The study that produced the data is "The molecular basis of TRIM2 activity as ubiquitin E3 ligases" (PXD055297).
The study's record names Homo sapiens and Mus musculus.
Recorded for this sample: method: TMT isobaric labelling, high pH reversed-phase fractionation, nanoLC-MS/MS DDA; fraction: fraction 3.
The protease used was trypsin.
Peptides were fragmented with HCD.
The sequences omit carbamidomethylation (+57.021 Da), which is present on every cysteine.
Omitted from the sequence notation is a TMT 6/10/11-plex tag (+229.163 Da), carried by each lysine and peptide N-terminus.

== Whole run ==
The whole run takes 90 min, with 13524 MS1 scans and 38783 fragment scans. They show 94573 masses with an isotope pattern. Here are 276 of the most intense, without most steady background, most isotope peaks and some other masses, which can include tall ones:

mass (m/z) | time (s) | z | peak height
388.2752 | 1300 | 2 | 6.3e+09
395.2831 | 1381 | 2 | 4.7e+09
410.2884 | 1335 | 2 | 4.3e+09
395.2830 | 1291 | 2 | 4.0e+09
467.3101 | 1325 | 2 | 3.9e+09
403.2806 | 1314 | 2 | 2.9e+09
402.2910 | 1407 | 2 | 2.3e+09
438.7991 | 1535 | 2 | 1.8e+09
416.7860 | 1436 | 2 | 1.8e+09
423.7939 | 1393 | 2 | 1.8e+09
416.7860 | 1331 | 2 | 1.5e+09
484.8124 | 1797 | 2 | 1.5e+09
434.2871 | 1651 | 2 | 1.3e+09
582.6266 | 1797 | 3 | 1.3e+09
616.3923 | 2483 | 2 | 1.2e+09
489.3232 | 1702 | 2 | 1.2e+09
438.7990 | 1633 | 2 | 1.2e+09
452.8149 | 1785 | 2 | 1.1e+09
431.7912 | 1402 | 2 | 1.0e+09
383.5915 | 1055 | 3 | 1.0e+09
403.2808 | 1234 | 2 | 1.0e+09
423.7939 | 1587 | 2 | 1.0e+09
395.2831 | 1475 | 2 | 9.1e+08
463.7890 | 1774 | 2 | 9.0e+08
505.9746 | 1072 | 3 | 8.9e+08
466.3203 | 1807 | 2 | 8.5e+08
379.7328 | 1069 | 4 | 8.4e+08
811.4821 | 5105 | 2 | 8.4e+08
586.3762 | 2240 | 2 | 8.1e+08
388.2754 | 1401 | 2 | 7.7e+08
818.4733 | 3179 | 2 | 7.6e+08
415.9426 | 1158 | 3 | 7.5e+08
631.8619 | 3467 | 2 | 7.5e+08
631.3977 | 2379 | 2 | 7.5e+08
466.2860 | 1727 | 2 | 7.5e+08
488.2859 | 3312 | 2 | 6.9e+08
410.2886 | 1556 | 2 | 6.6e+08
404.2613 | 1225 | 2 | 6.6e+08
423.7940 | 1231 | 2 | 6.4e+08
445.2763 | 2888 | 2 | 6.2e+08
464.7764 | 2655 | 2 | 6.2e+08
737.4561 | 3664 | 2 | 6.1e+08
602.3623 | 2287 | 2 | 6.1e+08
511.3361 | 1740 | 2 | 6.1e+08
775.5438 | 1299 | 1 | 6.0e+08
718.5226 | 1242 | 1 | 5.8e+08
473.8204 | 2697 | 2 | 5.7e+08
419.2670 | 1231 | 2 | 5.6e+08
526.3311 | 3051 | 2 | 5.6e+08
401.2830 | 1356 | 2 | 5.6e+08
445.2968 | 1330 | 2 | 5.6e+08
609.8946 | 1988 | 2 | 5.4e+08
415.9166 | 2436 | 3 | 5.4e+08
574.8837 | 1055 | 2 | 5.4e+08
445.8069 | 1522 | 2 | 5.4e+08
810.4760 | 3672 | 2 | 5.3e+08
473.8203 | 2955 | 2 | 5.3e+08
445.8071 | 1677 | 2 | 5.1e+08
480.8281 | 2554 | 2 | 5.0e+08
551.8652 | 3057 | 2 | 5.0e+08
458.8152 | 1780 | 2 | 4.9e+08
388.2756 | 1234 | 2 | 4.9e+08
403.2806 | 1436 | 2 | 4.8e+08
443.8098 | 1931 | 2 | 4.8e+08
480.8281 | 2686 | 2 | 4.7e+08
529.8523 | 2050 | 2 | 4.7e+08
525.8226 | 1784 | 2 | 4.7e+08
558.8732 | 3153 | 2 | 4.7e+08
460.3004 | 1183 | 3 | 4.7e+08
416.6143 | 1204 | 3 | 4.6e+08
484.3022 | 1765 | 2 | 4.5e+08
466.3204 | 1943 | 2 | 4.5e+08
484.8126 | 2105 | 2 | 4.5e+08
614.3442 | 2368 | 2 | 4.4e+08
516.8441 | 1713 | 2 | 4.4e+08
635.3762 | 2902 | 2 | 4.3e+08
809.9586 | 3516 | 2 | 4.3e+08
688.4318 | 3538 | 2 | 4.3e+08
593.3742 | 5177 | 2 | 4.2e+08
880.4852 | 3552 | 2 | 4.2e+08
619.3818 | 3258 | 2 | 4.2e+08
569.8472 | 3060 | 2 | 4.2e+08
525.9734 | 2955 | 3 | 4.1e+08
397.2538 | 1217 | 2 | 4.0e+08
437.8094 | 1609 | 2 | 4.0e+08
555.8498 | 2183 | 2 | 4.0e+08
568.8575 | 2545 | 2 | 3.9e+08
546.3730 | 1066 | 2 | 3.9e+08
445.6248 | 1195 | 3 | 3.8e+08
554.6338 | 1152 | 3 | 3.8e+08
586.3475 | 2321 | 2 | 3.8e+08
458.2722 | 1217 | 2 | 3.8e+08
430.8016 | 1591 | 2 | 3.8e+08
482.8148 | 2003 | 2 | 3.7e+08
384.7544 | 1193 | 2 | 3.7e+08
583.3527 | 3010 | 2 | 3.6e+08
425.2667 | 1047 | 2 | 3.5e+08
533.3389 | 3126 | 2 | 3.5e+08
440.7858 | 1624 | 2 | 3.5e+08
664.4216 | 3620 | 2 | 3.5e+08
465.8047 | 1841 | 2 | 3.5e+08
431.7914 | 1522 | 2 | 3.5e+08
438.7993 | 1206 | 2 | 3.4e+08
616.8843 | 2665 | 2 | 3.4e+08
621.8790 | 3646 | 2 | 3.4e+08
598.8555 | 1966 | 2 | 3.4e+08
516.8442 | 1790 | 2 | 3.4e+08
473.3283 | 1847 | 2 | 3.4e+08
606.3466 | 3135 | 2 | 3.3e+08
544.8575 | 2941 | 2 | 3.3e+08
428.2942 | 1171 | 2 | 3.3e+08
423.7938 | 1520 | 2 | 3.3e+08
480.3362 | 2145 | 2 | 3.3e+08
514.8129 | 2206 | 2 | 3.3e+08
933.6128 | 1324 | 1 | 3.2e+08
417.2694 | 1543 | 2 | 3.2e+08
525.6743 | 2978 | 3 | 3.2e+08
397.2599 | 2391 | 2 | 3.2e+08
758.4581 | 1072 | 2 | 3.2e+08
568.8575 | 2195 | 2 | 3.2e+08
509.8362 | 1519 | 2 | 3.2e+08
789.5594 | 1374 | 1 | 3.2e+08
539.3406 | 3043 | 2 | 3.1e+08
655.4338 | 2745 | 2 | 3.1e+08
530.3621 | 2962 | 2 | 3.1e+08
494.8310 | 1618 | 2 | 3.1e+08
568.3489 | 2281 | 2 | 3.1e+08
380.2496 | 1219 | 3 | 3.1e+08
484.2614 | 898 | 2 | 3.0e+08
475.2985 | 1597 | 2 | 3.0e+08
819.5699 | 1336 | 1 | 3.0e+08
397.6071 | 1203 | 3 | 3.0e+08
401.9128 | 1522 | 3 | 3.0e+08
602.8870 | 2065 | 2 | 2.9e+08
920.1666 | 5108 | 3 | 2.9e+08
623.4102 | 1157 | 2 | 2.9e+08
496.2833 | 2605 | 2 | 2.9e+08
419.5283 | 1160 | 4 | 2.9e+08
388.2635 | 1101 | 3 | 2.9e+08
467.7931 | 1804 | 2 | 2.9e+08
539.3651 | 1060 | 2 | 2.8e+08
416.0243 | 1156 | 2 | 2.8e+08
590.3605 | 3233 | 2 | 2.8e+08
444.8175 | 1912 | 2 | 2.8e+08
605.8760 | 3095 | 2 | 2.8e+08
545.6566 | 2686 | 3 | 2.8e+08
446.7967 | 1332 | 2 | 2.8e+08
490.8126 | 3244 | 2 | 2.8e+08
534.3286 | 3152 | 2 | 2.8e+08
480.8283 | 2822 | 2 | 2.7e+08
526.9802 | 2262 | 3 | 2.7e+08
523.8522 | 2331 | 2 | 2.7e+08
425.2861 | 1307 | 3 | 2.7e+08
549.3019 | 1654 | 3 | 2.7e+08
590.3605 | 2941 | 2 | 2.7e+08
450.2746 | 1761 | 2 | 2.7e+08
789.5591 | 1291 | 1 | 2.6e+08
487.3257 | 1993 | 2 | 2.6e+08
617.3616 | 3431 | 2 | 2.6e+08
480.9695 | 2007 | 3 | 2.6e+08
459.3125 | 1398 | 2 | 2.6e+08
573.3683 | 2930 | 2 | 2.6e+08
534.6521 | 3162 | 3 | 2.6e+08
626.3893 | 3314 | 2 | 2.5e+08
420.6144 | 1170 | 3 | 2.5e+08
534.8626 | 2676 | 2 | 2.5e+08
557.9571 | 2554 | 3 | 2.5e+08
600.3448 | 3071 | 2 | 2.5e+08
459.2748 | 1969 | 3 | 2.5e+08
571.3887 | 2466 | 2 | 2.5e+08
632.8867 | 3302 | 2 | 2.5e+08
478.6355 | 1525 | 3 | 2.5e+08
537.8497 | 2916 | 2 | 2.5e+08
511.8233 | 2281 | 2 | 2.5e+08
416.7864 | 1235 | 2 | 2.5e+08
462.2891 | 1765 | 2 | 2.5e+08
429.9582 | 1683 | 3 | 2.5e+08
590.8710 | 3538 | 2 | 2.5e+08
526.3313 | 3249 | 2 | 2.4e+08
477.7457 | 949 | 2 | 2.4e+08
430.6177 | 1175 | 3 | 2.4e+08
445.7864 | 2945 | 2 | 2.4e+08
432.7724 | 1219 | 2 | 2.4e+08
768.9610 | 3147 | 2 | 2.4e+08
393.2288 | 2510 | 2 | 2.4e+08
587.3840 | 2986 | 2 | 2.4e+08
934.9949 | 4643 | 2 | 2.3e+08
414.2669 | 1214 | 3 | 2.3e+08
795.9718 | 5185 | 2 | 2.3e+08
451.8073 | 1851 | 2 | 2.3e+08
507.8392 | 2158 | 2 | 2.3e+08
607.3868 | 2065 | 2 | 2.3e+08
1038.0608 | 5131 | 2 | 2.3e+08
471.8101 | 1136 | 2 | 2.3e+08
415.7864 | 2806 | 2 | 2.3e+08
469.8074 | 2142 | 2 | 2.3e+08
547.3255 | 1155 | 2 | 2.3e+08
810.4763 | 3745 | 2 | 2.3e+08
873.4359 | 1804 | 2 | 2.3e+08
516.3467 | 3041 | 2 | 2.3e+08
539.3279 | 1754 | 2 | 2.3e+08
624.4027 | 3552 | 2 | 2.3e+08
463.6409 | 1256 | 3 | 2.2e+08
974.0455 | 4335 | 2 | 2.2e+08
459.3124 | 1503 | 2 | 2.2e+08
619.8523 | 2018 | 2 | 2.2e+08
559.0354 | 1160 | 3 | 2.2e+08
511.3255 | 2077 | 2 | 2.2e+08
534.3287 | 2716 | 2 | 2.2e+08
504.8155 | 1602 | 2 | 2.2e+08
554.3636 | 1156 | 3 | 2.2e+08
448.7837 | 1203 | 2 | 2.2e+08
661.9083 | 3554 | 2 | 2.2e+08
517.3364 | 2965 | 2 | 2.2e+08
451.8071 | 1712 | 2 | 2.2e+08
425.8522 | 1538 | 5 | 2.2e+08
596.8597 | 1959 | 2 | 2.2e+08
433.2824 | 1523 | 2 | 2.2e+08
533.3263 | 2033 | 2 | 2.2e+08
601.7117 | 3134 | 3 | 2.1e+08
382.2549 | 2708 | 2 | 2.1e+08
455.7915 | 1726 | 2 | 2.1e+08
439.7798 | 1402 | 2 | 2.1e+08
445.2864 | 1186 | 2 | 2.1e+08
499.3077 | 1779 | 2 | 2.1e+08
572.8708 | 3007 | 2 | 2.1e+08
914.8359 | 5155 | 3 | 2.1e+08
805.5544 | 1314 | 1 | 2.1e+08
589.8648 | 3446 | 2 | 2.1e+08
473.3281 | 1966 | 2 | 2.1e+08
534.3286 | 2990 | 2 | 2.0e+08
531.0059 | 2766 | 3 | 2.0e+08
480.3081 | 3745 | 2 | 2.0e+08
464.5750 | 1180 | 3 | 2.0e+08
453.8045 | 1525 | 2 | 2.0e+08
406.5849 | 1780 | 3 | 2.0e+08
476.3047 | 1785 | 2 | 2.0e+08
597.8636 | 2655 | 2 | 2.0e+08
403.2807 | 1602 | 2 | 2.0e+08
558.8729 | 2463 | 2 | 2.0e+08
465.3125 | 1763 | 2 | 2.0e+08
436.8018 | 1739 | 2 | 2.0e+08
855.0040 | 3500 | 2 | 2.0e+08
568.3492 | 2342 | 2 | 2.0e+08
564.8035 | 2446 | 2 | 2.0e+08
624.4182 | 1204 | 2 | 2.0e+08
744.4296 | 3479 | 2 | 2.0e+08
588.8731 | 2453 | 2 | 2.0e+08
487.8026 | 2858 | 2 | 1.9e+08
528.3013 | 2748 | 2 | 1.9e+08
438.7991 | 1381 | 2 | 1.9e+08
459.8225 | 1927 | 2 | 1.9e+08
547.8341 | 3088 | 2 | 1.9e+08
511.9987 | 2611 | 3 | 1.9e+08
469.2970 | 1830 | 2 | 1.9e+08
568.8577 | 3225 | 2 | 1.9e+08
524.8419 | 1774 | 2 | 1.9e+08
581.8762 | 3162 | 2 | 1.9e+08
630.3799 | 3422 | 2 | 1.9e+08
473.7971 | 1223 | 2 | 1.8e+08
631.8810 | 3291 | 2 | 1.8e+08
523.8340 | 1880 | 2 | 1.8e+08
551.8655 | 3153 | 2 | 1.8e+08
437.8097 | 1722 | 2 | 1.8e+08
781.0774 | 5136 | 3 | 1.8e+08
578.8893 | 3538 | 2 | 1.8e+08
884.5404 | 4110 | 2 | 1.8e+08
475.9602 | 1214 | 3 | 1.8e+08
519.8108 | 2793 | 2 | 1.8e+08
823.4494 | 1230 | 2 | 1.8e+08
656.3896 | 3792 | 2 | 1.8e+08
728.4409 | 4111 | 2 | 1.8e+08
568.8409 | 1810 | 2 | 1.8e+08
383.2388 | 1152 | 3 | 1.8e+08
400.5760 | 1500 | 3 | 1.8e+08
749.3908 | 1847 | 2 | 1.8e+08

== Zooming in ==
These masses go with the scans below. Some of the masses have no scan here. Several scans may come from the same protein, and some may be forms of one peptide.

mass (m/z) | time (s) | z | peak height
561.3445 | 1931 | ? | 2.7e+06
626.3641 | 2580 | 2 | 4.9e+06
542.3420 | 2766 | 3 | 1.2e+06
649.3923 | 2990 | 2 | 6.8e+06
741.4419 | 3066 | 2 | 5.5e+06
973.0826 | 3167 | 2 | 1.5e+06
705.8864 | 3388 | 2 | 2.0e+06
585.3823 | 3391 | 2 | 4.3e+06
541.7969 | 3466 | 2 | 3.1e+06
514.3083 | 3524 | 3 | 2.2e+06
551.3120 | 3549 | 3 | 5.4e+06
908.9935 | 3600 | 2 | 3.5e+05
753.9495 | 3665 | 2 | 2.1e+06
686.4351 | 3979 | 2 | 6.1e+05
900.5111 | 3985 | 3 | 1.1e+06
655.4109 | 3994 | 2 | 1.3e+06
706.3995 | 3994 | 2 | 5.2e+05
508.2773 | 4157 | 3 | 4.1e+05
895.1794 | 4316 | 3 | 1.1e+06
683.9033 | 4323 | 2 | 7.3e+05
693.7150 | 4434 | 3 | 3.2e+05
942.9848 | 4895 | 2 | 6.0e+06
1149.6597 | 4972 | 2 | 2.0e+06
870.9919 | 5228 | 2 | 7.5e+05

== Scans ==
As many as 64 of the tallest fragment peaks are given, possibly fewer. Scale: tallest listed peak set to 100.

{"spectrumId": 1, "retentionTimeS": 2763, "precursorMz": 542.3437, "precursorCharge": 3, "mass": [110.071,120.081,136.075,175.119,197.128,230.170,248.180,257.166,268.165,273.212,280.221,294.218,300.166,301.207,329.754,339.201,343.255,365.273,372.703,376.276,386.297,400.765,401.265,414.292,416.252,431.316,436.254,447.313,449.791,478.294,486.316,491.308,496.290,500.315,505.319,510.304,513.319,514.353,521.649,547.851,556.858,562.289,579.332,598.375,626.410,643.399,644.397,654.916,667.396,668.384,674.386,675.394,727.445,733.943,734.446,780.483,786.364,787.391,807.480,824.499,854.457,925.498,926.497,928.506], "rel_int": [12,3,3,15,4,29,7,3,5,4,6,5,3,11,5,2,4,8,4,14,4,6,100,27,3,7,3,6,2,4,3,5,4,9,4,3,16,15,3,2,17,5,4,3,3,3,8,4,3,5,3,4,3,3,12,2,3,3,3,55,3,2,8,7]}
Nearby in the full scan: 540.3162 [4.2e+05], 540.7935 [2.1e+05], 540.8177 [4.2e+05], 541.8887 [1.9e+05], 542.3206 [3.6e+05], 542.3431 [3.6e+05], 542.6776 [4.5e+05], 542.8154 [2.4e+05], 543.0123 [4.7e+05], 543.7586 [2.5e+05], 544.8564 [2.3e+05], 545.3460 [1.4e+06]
What each peak is: 175.119 y1; 197.128 PV internal; 230.170 whole tag; 268.165 PVA internal; 294.218 b1++; 300.166 y3-NH3; 339.201 PVAA internal; 401.265 b3++; 449.791 b4++; 491.308 b5-H2O++; 496.290 y5-NH3; 500.315 b5++; 513.319 y5; 547.851 b6-H2O++; 556.858 b6++; 654.916 b8++; 727.445 y7; 824.499 y8
Proposed peptide: KVDPTLPVAAR
Probability correct: 99%
Competing matches: none

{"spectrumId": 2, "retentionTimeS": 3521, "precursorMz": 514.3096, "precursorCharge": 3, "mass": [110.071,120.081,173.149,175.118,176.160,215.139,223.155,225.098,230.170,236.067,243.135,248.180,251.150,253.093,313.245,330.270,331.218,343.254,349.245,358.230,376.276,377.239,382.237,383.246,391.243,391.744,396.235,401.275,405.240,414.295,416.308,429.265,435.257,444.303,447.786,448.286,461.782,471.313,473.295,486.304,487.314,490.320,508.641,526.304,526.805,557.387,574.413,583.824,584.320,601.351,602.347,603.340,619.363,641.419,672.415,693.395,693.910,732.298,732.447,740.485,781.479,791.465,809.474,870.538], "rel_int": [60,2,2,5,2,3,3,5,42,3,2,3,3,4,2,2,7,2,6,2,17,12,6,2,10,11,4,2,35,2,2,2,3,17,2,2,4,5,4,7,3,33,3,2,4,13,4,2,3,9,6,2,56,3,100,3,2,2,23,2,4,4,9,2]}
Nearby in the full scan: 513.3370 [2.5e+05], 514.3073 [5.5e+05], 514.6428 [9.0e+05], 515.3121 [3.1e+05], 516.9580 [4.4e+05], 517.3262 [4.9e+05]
What each peak is: 110.071 immonium H; 215.139 LE-CO internal; 223.155 HL-CO internal; 225.098 DH-CO internal; 230.170 whole tag; 243.135 LE internal; 251.150 HL internal; 253.093 DH internal; 331.218 b1; 376.276 y1; 396.235 b5-H2O++; 405.240 b5++; 416.308 a2; 435.257 y5++; 444.303 b2; 461.782 b6++; 473.295 y2-NH3; 490.320 y2; 526.304 b7++; 557.387 b3; 601.351 y3-H2O; 619.363 y3; 672.415 b4; 732.447 y4; 781.479 a5; 791.465 b5-H2O; 809.474 b5
Proposed peptide: TLLDHLENK
Probability correct: 99%
Competing matches: none

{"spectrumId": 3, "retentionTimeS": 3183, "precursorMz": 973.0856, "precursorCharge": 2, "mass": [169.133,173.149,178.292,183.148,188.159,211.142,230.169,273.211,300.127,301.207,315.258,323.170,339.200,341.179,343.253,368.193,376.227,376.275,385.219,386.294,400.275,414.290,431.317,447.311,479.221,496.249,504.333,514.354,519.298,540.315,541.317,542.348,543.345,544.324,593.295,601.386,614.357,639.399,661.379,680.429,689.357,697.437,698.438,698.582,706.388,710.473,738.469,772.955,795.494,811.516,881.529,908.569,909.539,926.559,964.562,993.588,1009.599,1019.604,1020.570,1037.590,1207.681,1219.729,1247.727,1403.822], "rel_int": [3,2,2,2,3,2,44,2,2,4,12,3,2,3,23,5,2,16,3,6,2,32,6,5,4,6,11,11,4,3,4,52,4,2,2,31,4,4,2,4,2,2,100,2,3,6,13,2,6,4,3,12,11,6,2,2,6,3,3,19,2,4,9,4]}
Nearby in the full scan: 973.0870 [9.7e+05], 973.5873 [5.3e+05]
What each peak is: 183.148 PL-CO internal; 211.142 PL internal; 230.169 whole tag; 300.127 GNQ internal; 315.258 a1; 323.170 PPGA internal; 339.200 QPL internal; 343.253 b1; 368.193 PVGN internal; 376.275 y1; 386.294 a2; 414.290 b2; 447.311 y2; 496.249 PVGNQ internal; 504.333 y3; 514.354 a3; 542.348 b3; 601.386 y4; 639.399 b4; 698.438 y5; 710.473 a5; 738.469 b5; 795.494 b6; 811.516 y6; 908.569 y7; 909.539 b7; 964.562 precursor-NH3++; 1009.599 a8; 1019.604 y8-NH3; 1020.570 b8-NH3; 1037.590 b8; 1219.729 a10; 1247.727 b10; 1403.822 y12
Proposed peptide: LAQPVGNQPLPPGAK
Probability correct: 99%
Competing matches: none

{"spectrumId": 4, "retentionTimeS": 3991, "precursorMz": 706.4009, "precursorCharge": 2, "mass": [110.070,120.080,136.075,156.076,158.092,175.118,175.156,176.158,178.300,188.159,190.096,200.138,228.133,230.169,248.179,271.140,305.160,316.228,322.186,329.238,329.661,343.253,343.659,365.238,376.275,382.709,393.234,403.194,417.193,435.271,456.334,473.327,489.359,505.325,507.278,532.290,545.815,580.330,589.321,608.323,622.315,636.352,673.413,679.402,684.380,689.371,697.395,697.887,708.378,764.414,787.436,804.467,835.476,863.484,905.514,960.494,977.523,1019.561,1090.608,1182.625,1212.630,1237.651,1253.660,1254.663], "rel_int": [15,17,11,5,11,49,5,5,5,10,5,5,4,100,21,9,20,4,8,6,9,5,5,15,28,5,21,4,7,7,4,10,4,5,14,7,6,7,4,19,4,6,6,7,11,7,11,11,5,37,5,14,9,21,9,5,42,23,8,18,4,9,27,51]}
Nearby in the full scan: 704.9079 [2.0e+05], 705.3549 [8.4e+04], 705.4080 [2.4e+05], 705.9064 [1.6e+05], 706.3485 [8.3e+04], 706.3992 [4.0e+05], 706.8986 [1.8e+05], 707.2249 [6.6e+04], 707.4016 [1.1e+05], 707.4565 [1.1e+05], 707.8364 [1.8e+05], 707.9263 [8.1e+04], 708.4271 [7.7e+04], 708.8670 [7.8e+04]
What each peak is: 120.080 immonium F; 136.075 immonium Y; 158.092 y1-NH3; 175.118 y1; 200.138 NI-CO internal; 228.133 NI internal; 230.169 whole tag; 271.140 GVN internal; 305.160 y2-NH3; 322.186 y2; 365.238 a1; 393.234 b1; 435.271 y3; 507.278 b2; 532.290 y4-NH3; 580.330 a3; 608.323 b3; 689.371 b4-H2O; 697.395 precursor-H2O++; 697.887 precursor-NH3++; 764.414 b5; 787.436 y7-NH3; 804.467 y7; 863.484 b6; 905.514 y8; 960.494 b7-NH3; 977.523 b7; 1019.561 y9; 1090.608 b8
Proposed peptide: YNTVGVNIFR
Probability correct: 99%
Competing matches: none

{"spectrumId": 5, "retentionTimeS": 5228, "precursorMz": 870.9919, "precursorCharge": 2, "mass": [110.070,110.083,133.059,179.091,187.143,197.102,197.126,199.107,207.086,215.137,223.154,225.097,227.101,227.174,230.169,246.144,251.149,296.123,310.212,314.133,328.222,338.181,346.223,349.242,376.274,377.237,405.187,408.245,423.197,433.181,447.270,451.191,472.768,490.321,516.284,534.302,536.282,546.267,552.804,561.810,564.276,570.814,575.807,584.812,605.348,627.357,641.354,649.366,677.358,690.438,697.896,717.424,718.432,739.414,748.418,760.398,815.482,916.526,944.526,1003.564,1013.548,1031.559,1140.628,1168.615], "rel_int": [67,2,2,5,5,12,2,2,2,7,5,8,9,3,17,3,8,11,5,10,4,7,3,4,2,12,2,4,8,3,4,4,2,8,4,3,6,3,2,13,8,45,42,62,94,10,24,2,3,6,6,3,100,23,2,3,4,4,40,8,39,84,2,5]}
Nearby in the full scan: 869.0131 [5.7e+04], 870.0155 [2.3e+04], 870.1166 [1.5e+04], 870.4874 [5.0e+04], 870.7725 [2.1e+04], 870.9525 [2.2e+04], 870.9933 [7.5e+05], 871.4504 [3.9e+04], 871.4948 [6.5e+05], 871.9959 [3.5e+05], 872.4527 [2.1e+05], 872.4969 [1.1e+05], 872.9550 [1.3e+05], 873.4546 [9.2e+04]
What each peak is: 110.070 immonium H; 133.059 y1; 187.143 LT-CO internal; 197.102 SH-CO internal; 197.126 LT-H2O internal; 199.107 PE-CO internal; 207.086 SH-H2O internal; 215.137 LT internal; 223.154 HL-CO internal; 225.097 SH internal; 227.101 PE internal; 227.174 LL internal; 230.169 whole tag; 246.144 y2; 251.149 HL internal; 296.123 PES-H2O internal; 310.212 LLT-H2O internal; 314.133 PES internal; 328.222 LLT internal; 338.181 SHL internal; 349.242 a1; 377.237 b1; 451.191 PESH internal; 490.321 b2; 564.276 PESHL internal; 575.807 b8-H2O++; 584.812 b8++; 605.348 b3; 641.354 b9++; 677.358 PESHLL internal; 690.438 a4; 697.896 b10++; 718.432 b4; 739.414 b11-H2O++; 748.418 b11++; 815.482 b5; 916.526 a6; 944.526 b6; 1003.564 a7; 1013.548 b7-H2O; 1031.559 b7; 1140.628 a8; 1168.615 b8
Proposed peptide: FLDIPESHLLTLN
Probability correct: 99%
Competing matches: none

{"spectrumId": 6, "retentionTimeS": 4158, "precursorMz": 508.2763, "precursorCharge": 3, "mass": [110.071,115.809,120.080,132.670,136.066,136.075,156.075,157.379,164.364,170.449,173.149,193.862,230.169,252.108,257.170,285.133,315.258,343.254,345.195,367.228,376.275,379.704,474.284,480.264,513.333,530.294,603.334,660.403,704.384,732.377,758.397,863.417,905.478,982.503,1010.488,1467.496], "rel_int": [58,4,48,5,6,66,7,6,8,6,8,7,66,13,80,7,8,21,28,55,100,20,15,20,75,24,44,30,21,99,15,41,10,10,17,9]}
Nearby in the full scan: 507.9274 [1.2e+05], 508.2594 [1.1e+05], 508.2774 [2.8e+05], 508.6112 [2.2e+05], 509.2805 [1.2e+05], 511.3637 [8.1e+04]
What each peak is: 110.071 immonium H; 120.080 immonium F; 230.169 whole tag; 257.170 y2++; 285.133 FH internal; 315.258 a1; 343.254 b1; 376.275 y1; 513.333 y2; 603.334 b3; 660.403 y3; 704.384 a4; 732.377 b4; 863.417 b5; 1010.488 b6
Proposed peptide: IMEEMFHK
Probability correct: 99%
Competing matches: none

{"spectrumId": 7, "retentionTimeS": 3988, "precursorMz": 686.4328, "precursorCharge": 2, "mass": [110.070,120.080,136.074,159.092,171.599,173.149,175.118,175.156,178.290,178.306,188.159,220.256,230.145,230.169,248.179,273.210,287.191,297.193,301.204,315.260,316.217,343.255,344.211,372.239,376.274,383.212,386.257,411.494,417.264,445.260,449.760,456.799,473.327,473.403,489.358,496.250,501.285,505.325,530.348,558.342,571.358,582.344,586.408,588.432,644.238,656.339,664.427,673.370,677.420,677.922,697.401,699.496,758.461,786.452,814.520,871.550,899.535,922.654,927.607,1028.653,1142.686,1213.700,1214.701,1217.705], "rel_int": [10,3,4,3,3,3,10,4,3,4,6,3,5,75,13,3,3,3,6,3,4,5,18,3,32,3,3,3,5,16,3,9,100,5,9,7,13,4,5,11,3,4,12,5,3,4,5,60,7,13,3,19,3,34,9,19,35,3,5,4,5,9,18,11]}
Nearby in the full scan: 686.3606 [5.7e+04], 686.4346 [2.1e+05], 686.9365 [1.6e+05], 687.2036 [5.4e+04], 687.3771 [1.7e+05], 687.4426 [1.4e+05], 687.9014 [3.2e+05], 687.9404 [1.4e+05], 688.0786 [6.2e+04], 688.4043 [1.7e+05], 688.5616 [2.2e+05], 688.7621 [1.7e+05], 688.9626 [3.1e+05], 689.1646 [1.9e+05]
What each peak is: 230.169 whole tag; 316.217 a1; 344.211 b1; 376.274 y1; 417.264 a2; 445.260 b2; 473.327 y2; 530.348 a3; 558.342 b3; 586.408 y3; 656.339 b4-NH3; 673.370 b4; 677.420 precursor-H2O++; 677.922 precursor-NH3++; 699.496 y4; 758.461 a5; 786.452 b5; 814.520 y5; 899.535 b6; 927.607 y6; 1028.653 y7
Proposed peptide: NTIDLLPK
Probability correct: 99%
Competing matches: none

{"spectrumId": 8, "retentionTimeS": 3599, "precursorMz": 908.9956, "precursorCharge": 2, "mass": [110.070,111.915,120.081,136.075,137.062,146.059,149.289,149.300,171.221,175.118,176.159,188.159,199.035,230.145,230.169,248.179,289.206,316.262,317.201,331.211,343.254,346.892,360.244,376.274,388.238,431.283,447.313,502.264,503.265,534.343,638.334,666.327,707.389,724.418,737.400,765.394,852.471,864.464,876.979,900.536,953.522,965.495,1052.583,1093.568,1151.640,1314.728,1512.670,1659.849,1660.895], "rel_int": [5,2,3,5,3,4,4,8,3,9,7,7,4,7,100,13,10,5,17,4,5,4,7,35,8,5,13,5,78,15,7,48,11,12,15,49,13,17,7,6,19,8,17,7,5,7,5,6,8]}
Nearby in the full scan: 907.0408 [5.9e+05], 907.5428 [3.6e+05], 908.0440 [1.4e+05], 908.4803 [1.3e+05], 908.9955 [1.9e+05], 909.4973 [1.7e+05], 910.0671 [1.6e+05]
What each peak is: 136.075 immonium Y; 230.169 whole tag; 289.206 a1; 317.201 b1; 360.244 a2; 376.274 y1; 388.238 b2; 447.313 y2; 503.265 b3; 534.343 y3; 638.334 a4; 666.327 b4; 707.389 y4-NH3; 724.418 y4; 737.400 a5; 765.394 b5; 852.471 y6; 864.464 b6; 953.522 y7; 1052.583 y8; 1093.568 b9; 1314.728 y10
Proposed peptide: SADYVVTGAW(+3.99)SAK
Probability correct: 90%
Competing matches: none

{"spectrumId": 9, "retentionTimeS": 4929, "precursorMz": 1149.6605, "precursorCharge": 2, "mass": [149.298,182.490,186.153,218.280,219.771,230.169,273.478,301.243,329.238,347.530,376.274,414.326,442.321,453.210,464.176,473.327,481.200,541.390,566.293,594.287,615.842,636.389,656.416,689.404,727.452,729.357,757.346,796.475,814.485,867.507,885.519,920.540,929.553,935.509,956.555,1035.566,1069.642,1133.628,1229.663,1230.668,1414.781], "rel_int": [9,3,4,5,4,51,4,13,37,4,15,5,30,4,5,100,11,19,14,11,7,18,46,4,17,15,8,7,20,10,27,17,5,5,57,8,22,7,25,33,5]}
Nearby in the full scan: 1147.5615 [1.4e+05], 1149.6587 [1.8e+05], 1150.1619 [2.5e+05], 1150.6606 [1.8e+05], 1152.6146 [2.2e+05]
What each peak is: 230.169 whole tag; 301.243 a1; 329.238 b1; 376.274 y1; 414.326 a2; 442.321 b2; 473.327 y2; 481.200 PPDGN internal; 541.390 b3; 594.287 PPDGNL internal; 636.389 y3; 656.416 b4; 727.452 b5; 796.475 b6-H2O; 814.485 b6; 867.507 b7-H2O; 885.519 b7; 920.540 y6; 956.555 b8; 1035.566 y7; 1069.642 b9; 1229.663 y9; 1230.668 y9 isotope
Proposed peptide: VLVDASAALPPDGNLYPK
Probability correct: 99%
Competing matches: none

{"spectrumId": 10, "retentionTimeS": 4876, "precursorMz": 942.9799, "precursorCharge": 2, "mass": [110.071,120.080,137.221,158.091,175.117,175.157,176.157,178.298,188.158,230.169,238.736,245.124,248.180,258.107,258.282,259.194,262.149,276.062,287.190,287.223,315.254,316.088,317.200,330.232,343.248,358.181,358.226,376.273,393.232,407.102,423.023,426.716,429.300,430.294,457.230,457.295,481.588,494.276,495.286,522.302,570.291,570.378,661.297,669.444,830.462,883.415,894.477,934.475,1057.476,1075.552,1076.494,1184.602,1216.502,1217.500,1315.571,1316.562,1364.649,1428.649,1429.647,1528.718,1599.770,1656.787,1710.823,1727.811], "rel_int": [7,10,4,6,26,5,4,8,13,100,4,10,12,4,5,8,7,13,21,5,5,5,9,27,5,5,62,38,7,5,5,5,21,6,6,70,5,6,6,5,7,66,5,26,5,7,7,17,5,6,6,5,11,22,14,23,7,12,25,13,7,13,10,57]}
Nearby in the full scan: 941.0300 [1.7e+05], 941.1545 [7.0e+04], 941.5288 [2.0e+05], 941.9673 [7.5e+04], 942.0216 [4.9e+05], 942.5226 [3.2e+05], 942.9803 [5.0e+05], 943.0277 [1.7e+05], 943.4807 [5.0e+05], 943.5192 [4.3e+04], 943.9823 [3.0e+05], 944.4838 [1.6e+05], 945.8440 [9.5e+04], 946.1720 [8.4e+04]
What each peak is: 120.080 immonium F; 158.091 y1-NH3; 175.117 y1; 230.169 whole tag; 245.124 y2-NH3; 259.194 a1; 262.149 y2; 276.062 CD internal; 287.190 b1; 330.232 a2; 358.226 b2; 407.102 CDM internal; 429.300 a3; 457.295 b3; 522.302 y4; 570.378 b4; 669.444 b5; 1075.552 b8; 1216.502 y10; 1315.571 y11; 1428.649 y12; 1710.823 b14
Proposed peptide: GAVLVCDMSSNFLSR
Probability correct: 99%
Competing matches: none

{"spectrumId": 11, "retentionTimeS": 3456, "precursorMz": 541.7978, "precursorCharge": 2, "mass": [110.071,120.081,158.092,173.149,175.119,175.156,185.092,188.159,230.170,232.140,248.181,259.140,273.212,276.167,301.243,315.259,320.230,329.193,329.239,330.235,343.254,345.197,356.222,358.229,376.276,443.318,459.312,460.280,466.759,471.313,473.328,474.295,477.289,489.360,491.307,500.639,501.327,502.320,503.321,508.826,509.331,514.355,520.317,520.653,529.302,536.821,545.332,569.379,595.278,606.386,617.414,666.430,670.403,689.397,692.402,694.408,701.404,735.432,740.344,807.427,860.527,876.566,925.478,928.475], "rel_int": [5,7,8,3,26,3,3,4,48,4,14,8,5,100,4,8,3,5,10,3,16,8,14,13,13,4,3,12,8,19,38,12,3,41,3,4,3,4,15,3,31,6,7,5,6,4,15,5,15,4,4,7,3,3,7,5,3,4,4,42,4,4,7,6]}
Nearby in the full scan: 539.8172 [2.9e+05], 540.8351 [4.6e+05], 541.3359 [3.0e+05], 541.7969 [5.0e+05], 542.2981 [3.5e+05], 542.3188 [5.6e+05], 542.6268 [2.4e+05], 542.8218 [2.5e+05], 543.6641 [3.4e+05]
What each peak is: 120.081 immonium F; 158.092 y1-NH3; 175.119 y1; 230.170 whole tag; 259.140 y2-NH3; 276.167 y2; 315.259 a1; 343.254 b1; 474.295 b2; 545.332 b3; 692.402 b4; 740.344 y6; 807.427 b5
Proposed peptide: LMAFDTR
Probability correct: 95%
Competing matches: none

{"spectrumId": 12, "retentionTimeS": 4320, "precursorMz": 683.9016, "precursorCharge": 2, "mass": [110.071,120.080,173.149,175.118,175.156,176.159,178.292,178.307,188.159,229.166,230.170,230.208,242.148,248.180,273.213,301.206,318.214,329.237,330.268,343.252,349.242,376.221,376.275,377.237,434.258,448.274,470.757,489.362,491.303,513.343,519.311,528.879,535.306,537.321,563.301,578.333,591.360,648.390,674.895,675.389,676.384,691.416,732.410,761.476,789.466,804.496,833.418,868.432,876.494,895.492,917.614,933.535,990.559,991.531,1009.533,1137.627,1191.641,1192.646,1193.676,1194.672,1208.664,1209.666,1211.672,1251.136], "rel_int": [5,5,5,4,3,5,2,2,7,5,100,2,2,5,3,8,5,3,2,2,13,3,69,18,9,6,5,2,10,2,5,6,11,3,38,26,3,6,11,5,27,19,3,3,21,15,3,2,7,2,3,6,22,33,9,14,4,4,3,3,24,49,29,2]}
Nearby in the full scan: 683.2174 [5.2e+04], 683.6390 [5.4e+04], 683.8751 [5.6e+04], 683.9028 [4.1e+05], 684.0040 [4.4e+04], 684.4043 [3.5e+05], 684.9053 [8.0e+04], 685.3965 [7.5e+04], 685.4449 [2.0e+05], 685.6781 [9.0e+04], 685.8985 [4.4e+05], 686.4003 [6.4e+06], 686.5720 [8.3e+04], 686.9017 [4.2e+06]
What each peak is: 120.080 immonium F; 230.170 whole tag; 349.242 a1; 376.275 y1; 377.237 b1; 434.258 b2; 491.303 y2; 535.306 a3; 563.301 b3; 578.333 y3; 648.390 a4; 674.895 precursor-H2O++; 675.389 precursor-NH3++; 676.384 b4; 691.416 y4; 761.476 a5; 789.466 b5; 804.496 y5; 876.494 b6; 933.535 y6; 990.559 y7; 991.531 b7
Proposed peptide: FGELLSDK
Probability correct: 99%
Competing matches: none

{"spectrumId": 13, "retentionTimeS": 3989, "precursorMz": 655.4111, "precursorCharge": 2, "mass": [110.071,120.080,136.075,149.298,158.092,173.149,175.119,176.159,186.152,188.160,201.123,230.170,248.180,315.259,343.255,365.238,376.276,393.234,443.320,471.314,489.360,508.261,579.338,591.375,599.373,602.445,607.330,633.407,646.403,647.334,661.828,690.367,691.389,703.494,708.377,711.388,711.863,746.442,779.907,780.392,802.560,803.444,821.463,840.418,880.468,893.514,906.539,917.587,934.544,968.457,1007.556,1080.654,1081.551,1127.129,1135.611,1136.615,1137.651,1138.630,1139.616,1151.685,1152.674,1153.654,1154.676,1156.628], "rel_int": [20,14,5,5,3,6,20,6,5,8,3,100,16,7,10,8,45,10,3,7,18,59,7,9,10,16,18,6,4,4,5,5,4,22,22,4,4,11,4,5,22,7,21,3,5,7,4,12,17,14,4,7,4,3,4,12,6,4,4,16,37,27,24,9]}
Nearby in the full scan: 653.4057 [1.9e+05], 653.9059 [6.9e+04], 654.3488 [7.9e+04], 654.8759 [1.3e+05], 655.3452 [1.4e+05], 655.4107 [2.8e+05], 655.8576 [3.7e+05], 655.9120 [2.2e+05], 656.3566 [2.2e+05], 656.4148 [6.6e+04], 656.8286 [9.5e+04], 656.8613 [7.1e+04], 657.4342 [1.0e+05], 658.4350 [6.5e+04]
What each peak is: 136.075 immonium Y; 230.170 whole tag; 365.238 a1; 376.276 y1; 393.234 b1; 489.360 y2; 508.261 b2; 579.338 a3; 602.445 y3; 607.330 b3; 646.403 precursor-H2O++; 690.367 b4-H2O; 703.494 y4; 708.377 b4; 802.560 y5; 803.444 b5-H2O; 821.463 b5; 917.587 y6; 934.544 b6
Proposed peptide: YDVTLLK
Probability correct: 99%
Competing matches: none
Another precursor seems to contribute: LQQFFNER, 2+, precursor 655.86. Ions: 175.119 y1; 471.314 b2; 599.373 b3; 746.442 b4; 893.514 b5; 968.457 y7; 1007.556 b6

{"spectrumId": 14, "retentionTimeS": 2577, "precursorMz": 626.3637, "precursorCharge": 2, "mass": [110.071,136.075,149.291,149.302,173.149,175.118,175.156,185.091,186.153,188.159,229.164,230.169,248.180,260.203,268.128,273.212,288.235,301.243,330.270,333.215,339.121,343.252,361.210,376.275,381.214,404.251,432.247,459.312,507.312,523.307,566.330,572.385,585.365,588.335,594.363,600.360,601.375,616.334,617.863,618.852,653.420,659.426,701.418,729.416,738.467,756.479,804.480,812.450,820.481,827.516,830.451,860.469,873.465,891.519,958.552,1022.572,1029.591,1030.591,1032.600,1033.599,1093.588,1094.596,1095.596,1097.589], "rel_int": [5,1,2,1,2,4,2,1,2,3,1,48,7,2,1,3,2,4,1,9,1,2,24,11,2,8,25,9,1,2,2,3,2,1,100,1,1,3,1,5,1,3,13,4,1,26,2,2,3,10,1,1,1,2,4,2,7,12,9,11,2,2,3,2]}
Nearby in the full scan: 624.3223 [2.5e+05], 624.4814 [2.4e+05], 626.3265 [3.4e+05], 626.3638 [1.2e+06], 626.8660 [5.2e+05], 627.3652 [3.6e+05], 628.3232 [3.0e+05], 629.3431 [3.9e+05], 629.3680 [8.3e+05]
What each peak is: 230.169 whole tag; 333.215 a1; 361.210 b1; 376.275 y1; 404.251 a2; 432.247 b2; 459.312 y2-CH4SO; 523.307 y2; 588.335 a4; 594.363 precursor-CH4SO++; 616.334 b4; 659.426 y4-CH4SO; 701.418 a5; 729.416 b5; 756.479 y5-CH4SO; 812.450 b6-CH4SO; 820.481 y5; 827.516 y6-CH4SO; 891.519 y6
Proposed peptide: MAPSIM(+15.99)K
Probability correct: 99%
Competing matches: none

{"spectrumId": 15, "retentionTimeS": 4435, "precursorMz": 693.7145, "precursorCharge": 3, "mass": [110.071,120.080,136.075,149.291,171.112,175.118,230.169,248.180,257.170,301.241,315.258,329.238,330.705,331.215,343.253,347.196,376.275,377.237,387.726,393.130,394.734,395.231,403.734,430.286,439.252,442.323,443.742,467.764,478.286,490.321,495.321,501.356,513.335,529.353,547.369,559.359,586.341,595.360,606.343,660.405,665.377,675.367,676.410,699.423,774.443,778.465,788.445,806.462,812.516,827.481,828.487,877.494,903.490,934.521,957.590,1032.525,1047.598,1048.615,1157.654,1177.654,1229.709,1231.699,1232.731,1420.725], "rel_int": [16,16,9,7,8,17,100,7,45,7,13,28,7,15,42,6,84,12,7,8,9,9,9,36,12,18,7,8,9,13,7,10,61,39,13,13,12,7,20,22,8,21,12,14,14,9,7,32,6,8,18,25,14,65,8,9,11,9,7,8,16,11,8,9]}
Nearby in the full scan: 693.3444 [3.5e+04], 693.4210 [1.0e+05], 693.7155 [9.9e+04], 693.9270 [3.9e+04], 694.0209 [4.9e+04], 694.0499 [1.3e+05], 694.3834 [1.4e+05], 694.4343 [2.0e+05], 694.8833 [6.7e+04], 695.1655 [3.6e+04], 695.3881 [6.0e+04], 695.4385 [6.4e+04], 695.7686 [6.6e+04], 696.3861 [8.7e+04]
What each peak is: 110.071 immonium H; 120.080 immonium F; 171.112 GL internal; 230.169 whole tag; 257.170 y2++; 330.705 y3++; 331.215 b1; 376.275 y1; 387.726 y4++; 443.742 y5-NH3++; 478.286 b2; 495.321 y2-H2O; 513.335 y2; 606.343 b3; 660.405 y3; 675.367 b4-H2O; 774.443 y4; 778.465 a5; 788.445 b5-H2O; 806.462 b5; 877.494 b6; 903.490 y5; 934.521 b7; 1032.525 y6; 1047.598 b8
Proposed peptide: TFQSIAGLEENFHK
Probability correct: 99%
Competing matches: none

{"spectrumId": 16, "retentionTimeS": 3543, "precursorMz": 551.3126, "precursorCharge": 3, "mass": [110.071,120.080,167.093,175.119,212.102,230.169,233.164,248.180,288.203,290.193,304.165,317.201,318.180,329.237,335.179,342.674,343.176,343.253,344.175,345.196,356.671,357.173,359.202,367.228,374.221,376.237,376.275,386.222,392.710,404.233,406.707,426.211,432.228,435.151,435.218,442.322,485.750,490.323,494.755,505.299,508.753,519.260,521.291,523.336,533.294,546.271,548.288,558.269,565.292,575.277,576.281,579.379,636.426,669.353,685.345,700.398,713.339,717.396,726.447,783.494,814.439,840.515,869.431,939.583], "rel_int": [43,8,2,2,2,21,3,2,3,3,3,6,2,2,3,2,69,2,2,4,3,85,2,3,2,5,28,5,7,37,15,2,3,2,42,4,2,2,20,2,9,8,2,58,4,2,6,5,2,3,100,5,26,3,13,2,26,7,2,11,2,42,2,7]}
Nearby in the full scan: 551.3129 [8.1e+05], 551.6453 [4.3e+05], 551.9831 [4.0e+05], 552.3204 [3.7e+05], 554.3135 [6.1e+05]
What each peak is: 110.071 immonium H; 120.080 immonium F; 230.169 whole tag; 304.165 VGF internal; 317.201 a1; 318.180 GFI internal; 345.196 b1; 357.173 b5++; 376.275 y1; 404.233 a2; 406.707 b6++; 426.211 b7-H2O++; 432.228 b2; 435.218 b7++; 508.753 b8++; 519.260 b3; 548.288 a4; 558.269 b4-H2O; 565.292 b9++; 576.281 b4; 636.426 y3; 685.345 a5; 713.339 b5; 783.494 y4; 840.515 y5; 869.431 b7; 939.583 y6
Proposed peptide: DSSGHVGFIFK
Probability correct: 99%
Competing matches: none

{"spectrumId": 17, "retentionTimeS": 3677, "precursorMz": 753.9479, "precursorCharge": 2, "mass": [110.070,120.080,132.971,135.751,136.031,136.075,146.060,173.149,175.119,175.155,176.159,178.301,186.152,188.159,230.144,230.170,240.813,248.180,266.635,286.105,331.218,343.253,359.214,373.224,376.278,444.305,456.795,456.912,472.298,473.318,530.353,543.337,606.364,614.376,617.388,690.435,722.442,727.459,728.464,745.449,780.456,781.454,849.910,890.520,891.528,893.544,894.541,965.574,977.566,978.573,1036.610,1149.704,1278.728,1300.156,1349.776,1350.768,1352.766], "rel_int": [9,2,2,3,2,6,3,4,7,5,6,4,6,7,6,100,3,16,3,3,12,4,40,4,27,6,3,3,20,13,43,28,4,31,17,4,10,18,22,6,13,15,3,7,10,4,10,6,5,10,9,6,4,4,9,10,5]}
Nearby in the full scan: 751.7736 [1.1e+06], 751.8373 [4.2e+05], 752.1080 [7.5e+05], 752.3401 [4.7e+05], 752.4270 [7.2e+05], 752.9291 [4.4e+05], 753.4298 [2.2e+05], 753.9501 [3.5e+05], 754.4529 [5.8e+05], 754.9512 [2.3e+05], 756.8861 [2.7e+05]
What each peak is: 136.075 immonium Y; 230.170 whole tag; 331.218 a1; 359.214 b1; 376.278 y1; 444.305 a2; 472.298 b2; 530.353 y3; 543.337 b3; 614.376 b4; 617.388 y4; 727.459 b5; 745.449 precursor-NH3++; 780.456 y5; 890.520 b6; 893.544 y6; 977.566 b7
Proposed peptide: ELAALYSPGK
Probability correct: 99%
Competing matches: none

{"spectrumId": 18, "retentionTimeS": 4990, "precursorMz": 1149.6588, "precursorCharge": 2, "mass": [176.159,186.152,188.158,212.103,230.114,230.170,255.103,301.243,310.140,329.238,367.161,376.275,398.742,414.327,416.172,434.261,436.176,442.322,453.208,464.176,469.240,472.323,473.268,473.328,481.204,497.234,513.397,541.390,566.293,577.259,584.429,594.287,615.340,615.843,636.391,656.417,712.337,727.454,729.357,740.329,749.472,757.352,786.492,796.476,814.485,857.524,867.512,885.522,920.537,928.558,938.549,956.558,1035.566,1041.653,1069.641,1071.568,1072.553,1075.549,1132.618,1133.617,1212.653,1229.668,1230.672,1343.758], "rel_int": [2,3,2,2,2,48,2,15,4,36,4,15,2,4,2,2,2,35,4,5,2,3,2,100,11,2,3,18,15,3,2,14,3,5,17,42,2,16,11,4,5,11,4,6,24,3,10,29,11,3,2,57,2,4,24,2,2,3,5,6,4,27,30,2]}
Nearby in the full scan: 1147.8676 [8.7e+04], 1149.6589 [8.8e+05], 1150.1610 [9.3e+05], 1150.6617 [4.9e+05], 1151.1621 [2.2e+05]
Same precursor as scan 9. Shared peaks include scan 9's b8, b9, y1, y2, y3, y6, y7 and y9.
What each peak is: 212.103 ASA-H2O internal; 230.114 ASA internal; 230.170 whole tag; 301.243 a1; 310.140 PPD internal; 329.238 b1; 367.161 PPDG internal; 376.275 y1; 414.327 a2; 442.322 b2; 473.328 y2; 481.204 PPDGN internal; 497.234 PDGNL internal; 513.397 a3; 541.390 b3; 594.287 PPDGNL internal; 615.340 y9++; 615.843 y9++ isotope; 636.391 y3; 656.417 b4; 727.454 b5; 749.472 y4; 786.492 a6; 796.476 b6-H2O; 814.485 b6; 857.524 a7; 867.512 b7-H2O; 885.522 b7; 920.537 y6; 938.549 b8-H2O; 956.558 b8; 1035.566 y7; 1041.653 a9; 1069.641 b9; 1132.618 y8; 1133.617 y8 isotope; 1212.653 y9-NH3; 1229.668 y9; 1230.672 y9 isotope
Proposed peptide: VLVDASAALPPDGNLYPK
Probability correct: 99%
Competing matches: none

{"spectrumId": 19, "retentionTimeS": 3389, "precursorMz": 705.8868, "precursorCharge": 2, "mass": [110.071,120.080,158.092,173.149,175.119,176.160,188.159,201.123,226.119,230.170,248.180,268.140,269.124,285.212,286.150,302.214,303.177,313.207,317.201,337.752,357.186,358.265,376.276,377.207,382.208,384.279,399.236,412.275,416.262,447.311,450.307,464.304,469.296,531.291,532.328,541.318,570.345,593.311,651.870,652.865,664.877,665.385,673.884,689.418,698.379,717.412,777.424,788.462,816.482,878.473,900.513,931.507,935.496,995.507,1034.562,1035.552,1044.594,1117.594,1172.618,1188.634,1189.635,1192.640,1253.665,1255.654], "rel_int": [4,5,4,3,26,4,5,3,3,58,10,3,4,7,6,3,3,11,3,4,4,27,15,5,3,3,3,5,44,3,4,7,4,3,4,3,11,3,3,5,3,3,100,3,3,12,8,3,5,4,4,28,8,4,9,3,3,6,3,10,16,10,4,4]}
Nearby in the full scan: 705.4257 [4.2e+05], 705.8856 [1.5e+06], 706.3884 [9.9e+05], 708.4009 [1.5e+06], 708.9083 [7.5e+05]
What each peak is: 120.080 immonium F; 158.092 y1-NH3; 175.119 y1; 230.170 whole tag; 286.150 y2-NH3; 303.177 y2; 377.207 b1; 399.236 y3-NH3; 412.275 b2-CH4SO; 416.262 y3; 469.296 b3-CH4SO; 531.291 y4; 570.345 b4-CH4SO; 673.884 precursor-CH4SO++; 717.412 b5-CH4SO; 777.424 y6; 816.482 b6-CH4SO; 878.473 y7; 931.507 b7-CH4SO; 935.496 y8; 995.507 b7; 1034.562 y9; 1044.594 b8-CH4SO
Proposed peptide: M(+15.99)VGTFVDLQR
Probability correct: 99%
Competing matches: none

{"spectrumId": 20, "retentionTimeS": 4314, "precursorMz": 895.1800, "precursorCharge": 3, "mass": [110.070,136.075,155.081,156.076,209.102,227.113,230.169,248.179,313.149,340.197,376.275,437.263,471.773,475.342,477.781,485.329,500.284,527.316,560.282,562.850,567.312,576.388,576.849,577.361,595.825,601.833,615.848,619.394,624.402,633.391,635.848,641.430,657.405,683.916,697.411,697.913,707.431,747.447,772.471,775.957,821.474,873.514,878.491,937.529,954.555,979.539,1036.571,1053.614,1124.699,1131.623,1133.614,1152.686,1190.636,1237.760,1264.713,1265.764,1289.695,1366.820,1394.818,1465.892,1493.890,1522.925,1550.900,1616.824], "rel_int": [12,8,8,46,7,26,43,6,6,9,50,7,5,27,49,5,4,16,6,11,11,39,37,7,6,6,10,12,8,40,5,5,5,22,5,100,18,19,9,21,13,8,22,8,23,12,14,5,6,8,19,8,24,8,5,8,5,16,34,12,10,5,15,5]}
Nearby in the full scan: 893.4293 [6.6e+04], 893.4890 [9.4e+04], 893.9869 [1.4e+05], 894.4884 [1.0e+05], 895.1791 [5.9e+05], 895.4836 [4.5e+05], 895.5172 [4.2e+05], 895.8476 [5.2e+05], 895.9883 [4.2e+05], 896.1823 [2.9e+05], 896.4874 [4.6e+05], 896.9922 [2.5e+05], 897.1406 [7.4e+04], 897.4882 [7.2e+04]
What each peak is: 155.081 GP internal; 230.169 whole tag; 313.149 GPGT internal; 376.275 y1; 475.342 y2; 477.781 b7++; 485.329 b3; 527.316 b8++; 567.312 y9++; 576.388 y3; 576.849 b9++; 595.825 y10++; 624.402 b4-NH3; 633.391 b10++; 641.430 b4; 697.913 b11++; 707.431 y4; 747.447 b12++; 775.957 b13++; 821.474 y5; 878.491 y6; 937.529 b7-NH3; 954.555 b7; 979.539 y7; 1036.571 y8; 1053.614 b8; 1124.699 a9; 1133.614 y9; 1152.686 b9; 1190.636 y10; 1265.764 b10; 1289.695 y11; 1366.820 a11; 1394.818 b11; 1465.892 a12; 1493.890 b12; 1550.900 b13
Proposed peptide: AALRPTDVVLEVGPGTGNMTVK
Probability correct: 99%
Competing matches: none

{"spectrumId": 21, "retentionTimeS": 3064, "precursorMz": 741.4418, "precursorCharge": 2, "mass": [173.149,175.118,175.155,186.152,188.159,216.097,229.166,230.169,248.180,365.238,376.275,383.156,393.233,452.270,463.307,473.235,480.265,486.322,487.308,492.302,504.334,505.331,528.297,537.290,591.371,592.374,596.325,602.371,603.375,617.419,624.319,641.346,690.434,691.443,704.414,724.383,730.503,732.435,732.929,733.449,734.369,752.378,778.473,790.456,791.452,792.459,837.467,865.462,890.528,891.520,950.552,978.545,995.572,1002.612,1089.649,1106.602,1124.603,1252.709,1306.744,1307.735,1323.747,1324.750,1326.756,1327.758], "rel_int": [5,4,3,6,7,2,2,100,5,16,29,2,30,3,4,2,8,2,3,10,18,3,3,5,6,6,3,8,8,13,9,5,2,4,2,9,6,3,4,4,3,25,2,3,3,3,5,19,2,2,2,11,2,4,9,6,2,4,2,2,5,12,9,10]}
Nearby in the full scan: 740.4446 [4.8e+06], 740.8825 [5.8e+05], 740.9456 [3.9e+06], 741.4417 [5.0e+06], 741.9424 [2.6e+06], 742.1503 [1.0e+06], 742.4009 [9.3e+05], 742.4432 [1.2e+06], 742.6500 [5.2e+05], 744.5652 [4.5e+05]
What each peak is: 216.097 SQ internal; 230.169 whole tag; 365.238 a1; 376.275 y1; 393.233 b1; 452.270 a2; 480.265 b2; 486.322 y2-H2O; 487.308 y2-NH3; 504.334 y2; 537.290 b3; 596.325 a4; 617.419 y3; 624.319 b4; 724.383 a5; 730.503 y4; 732.435 precursor-H2O++; 732.929 precursor-NH3++; 734.369 b5-H2O; 752.378 b5; 837.467 a6; 865.462 b6; 950.552 a7; 978.545 b7; 1002.612 y7; 1089.649 y8; 1106.602 b8
Proposed peptide: YSGSQLLQK
Probability correct: 99%
Competing matches: none
Another precursor seems to contribute: YVVVSTPEK, 2+, precursor 740.44. Ions: 492.302 b2; 591.371 b3; 602.371 y3; 690.434 b4; 790.456 y5

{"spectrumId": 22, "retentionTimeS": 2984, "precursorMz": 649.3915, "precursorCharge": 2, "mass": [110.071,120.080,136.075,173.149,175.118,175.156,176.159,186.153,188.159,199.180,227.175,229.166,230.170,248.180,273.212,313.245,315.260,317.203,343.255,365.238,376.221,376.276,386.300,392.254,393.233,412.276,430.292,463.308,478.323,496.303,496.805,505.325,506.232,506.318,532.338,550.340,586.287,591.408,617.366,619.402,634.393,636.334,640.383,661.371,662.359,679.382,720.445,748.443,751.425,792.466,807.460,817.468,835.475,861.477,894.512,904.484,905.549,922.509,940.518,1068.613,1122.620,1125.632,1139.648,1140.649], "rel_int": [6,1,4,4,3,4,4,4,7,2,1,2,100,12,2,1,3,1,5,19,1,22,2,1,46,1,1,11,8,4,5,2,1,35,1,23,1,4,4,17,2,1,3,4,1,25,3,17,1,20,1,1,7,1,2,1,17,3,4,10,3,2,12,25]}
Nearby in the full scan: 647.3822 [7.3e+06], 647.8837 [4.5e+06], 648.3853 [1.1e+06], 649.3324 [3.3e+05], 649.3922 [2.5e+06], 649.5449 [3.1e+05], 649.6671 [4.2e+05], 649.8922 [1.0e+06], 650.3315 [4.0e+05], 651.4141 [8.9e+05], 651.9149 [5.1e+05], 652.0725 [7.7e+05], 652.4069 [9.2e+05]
What each peak is: 136.075 immonium Y; 199.180 LI-CO internal; 227.175 LI internal; 230.170 whole tag; 365.238 a1; 376.276 y1; 393.233 b1; 463.308 y2; 478.323 a2; 506.318 b2; 550.340 y3; 591.408 a3; 619.402 b3; 640.383 precursor-H2O++; 661.371 y4-H2O; 662.359 y4-NH3; 679.382 y4; 720.445 a4; 748.443 b4; 792.466 y5; 817.468 b5-H2O; 835.475 b5; 894.512 a6; 905.549 y6; 922.509 b6
Proposed peptide: YLIESSK
Probability correct: 99%
Competing matches: none

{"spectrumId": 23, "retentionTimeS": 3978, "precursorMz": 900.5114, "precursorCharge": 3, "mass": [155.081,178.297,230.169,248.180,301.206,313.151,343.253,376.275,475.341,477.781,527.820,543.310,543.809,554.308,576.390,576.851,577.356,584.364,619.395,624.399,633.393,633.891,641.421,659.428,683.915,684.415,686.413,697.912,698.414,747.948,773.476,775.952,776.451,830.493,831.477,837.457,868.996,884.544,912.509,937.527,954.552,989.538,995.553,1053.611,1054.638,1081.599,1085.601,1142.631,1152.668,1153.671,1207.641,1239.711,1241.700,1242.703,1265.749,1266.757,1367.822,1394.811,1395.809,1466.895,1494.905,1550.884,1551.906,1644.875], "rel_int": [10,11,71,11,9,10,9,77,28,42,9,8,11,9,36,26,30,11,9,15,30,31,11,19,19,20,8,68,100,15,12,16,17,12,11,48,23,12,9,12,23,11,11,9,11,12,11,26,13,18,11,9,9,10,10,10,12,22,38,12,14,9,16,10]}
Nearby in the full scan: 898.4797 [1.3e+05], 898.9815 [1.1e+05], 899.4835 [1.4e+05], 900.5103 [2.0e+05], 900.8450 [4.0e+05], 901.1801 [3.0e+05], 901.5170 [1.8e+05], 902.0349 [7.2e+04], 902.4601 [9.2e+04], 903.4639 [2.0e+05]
Relative to scan 20, this peptide measures about 15.99 Da heavier. The peaks in common include scan 20's b10++, b11, b11++, b13, b13++, y1, y2 and y3. Moved by the same mass: that scan's y5 to 837.457, y7 to 995.553.
What each peak is: 230.169 whole tag; 301.206 b1; 313.151 GPGT internal; 376.275 y1; 475.341 y2; 477.781 b7++; 576.390 y3; 576.851 b9++; 577.356 b9++ isotope; 624.399 b4-NH3; 633.393 b10++; 633.891 b10++ isotope; 641.421 b4; 659.428 y4-CH4SO; 697.912 b11++; 698.414 b11++ isotope; 775.952 b13++; 776.451 b13++ isotope; 830.493 y6-CH4SO; 837.457 y5; 937.527 b7-NH3; 954.552 b7; 995.553 y7; 1053.611 b8; 1142.631 y10-CH4SO; 1241.700 y11-CH4SO; 1242.703 y11-CH4SO isotope; 1394.811 b11; 1550.884 b13
Proposed peptide: AALRPTDVVLEVGPGTGNM(+15.99)TVK
Probability correct: 99%
Competing matches: none

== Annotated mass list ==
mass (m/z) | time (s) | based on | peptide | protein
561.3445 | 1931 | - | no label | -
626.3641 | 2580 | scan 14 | MAPSIM(+15.99)K | Sdcbp
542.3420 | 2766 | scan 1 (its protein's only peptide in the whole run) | KVDPTLPVAAR | Zfr2 (rests on one peptide)
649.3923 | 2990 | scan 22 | YLIESSK | Uggt2
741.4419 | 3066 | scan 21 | YSGSQLLQK | Cacna2d3
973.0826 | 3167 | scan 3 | LAQPVGNQPLPPGAK | Tbrg4
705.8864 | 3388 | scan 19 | M(+15.99)VGTFVDLQR | Uggt2
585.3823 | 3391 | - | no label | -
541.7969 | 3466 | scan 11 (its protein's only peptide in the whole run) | LMAFDTR | Gna13 (rests on one peptide)
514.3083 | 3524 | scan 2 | TLLDHLENK | Uggt2
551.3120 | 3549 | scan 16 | DSSGHVGFIFK | Sdcbp
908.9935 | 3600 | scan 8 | SADYVVTGAW(+3.99)SAK | Psat1
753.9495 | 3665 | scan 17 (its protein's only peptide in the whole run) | ELAALYSPGK | Predicted gene 20431 (E9PY39) (rests on one peptide)
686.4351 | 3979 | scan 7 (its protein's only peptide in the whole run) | NTIDLLPK | Ddx55 (rests on one peptide)
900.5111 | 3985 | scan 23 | AALRPTDVVLEVGPGTGNM(+15.99)TVK | Dimt1
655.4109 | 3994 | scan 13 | YDVTLLK | Uggt2
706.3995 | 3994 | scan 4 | YNTVGVNIFR | Uggt2
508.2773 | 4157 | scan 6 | IMEEMFHK | Cacna2d3
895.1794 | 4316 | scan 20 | AALRPTDVVLEVGPGTGNMTVK | Dimt1
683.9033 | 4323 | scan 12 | FGELLSDK | Jakmip2
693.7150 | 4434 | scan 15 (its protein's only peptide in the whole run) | TFQSIAGLEENFHK | Bin1 (rests on one peptide)
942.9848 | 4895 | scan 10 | GAVLVCDMSSNFLSR | Psat1
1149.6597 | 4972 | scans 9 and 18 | VLVDASAALPPDGNLYPK | Sdcbp
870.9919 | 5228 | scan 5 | FLDIPESHLLTLN | Uggt2

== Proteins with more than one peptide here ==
- Scans 2, 4, 5, 13, 19 and 22: 6 peptides of UDP-glucose:glycoprotein glucosyltransferase 1 (Uggt2, E9Q4X2). These scans cover residues 284-290, 636-645, 834-843, 931-937, 1028-1040 and 1485-1493 of its 1504 residues.
- Scans 6 and 21: 2 peptides of Voltage-dependent calcium channel subunit alpha-2/delta-3 (Cacna2d3, Q9Z1L5). These scans cover residues 60-68 and 94-101 of its 1091 residues.
- Scans 8 and 10: 2 peptides of Phosphoserine aminotransferase (Psat1, Q99K85). These scans cover residues 98-110 and 170-184 of its 370 residues.
- Scans 9, 14, 16 and 18: 3 peptides of Syntenin-1 (Sdcbp, O08992). These scans cover residues 32-49, 205-215 and 283-289 of its 299 residues.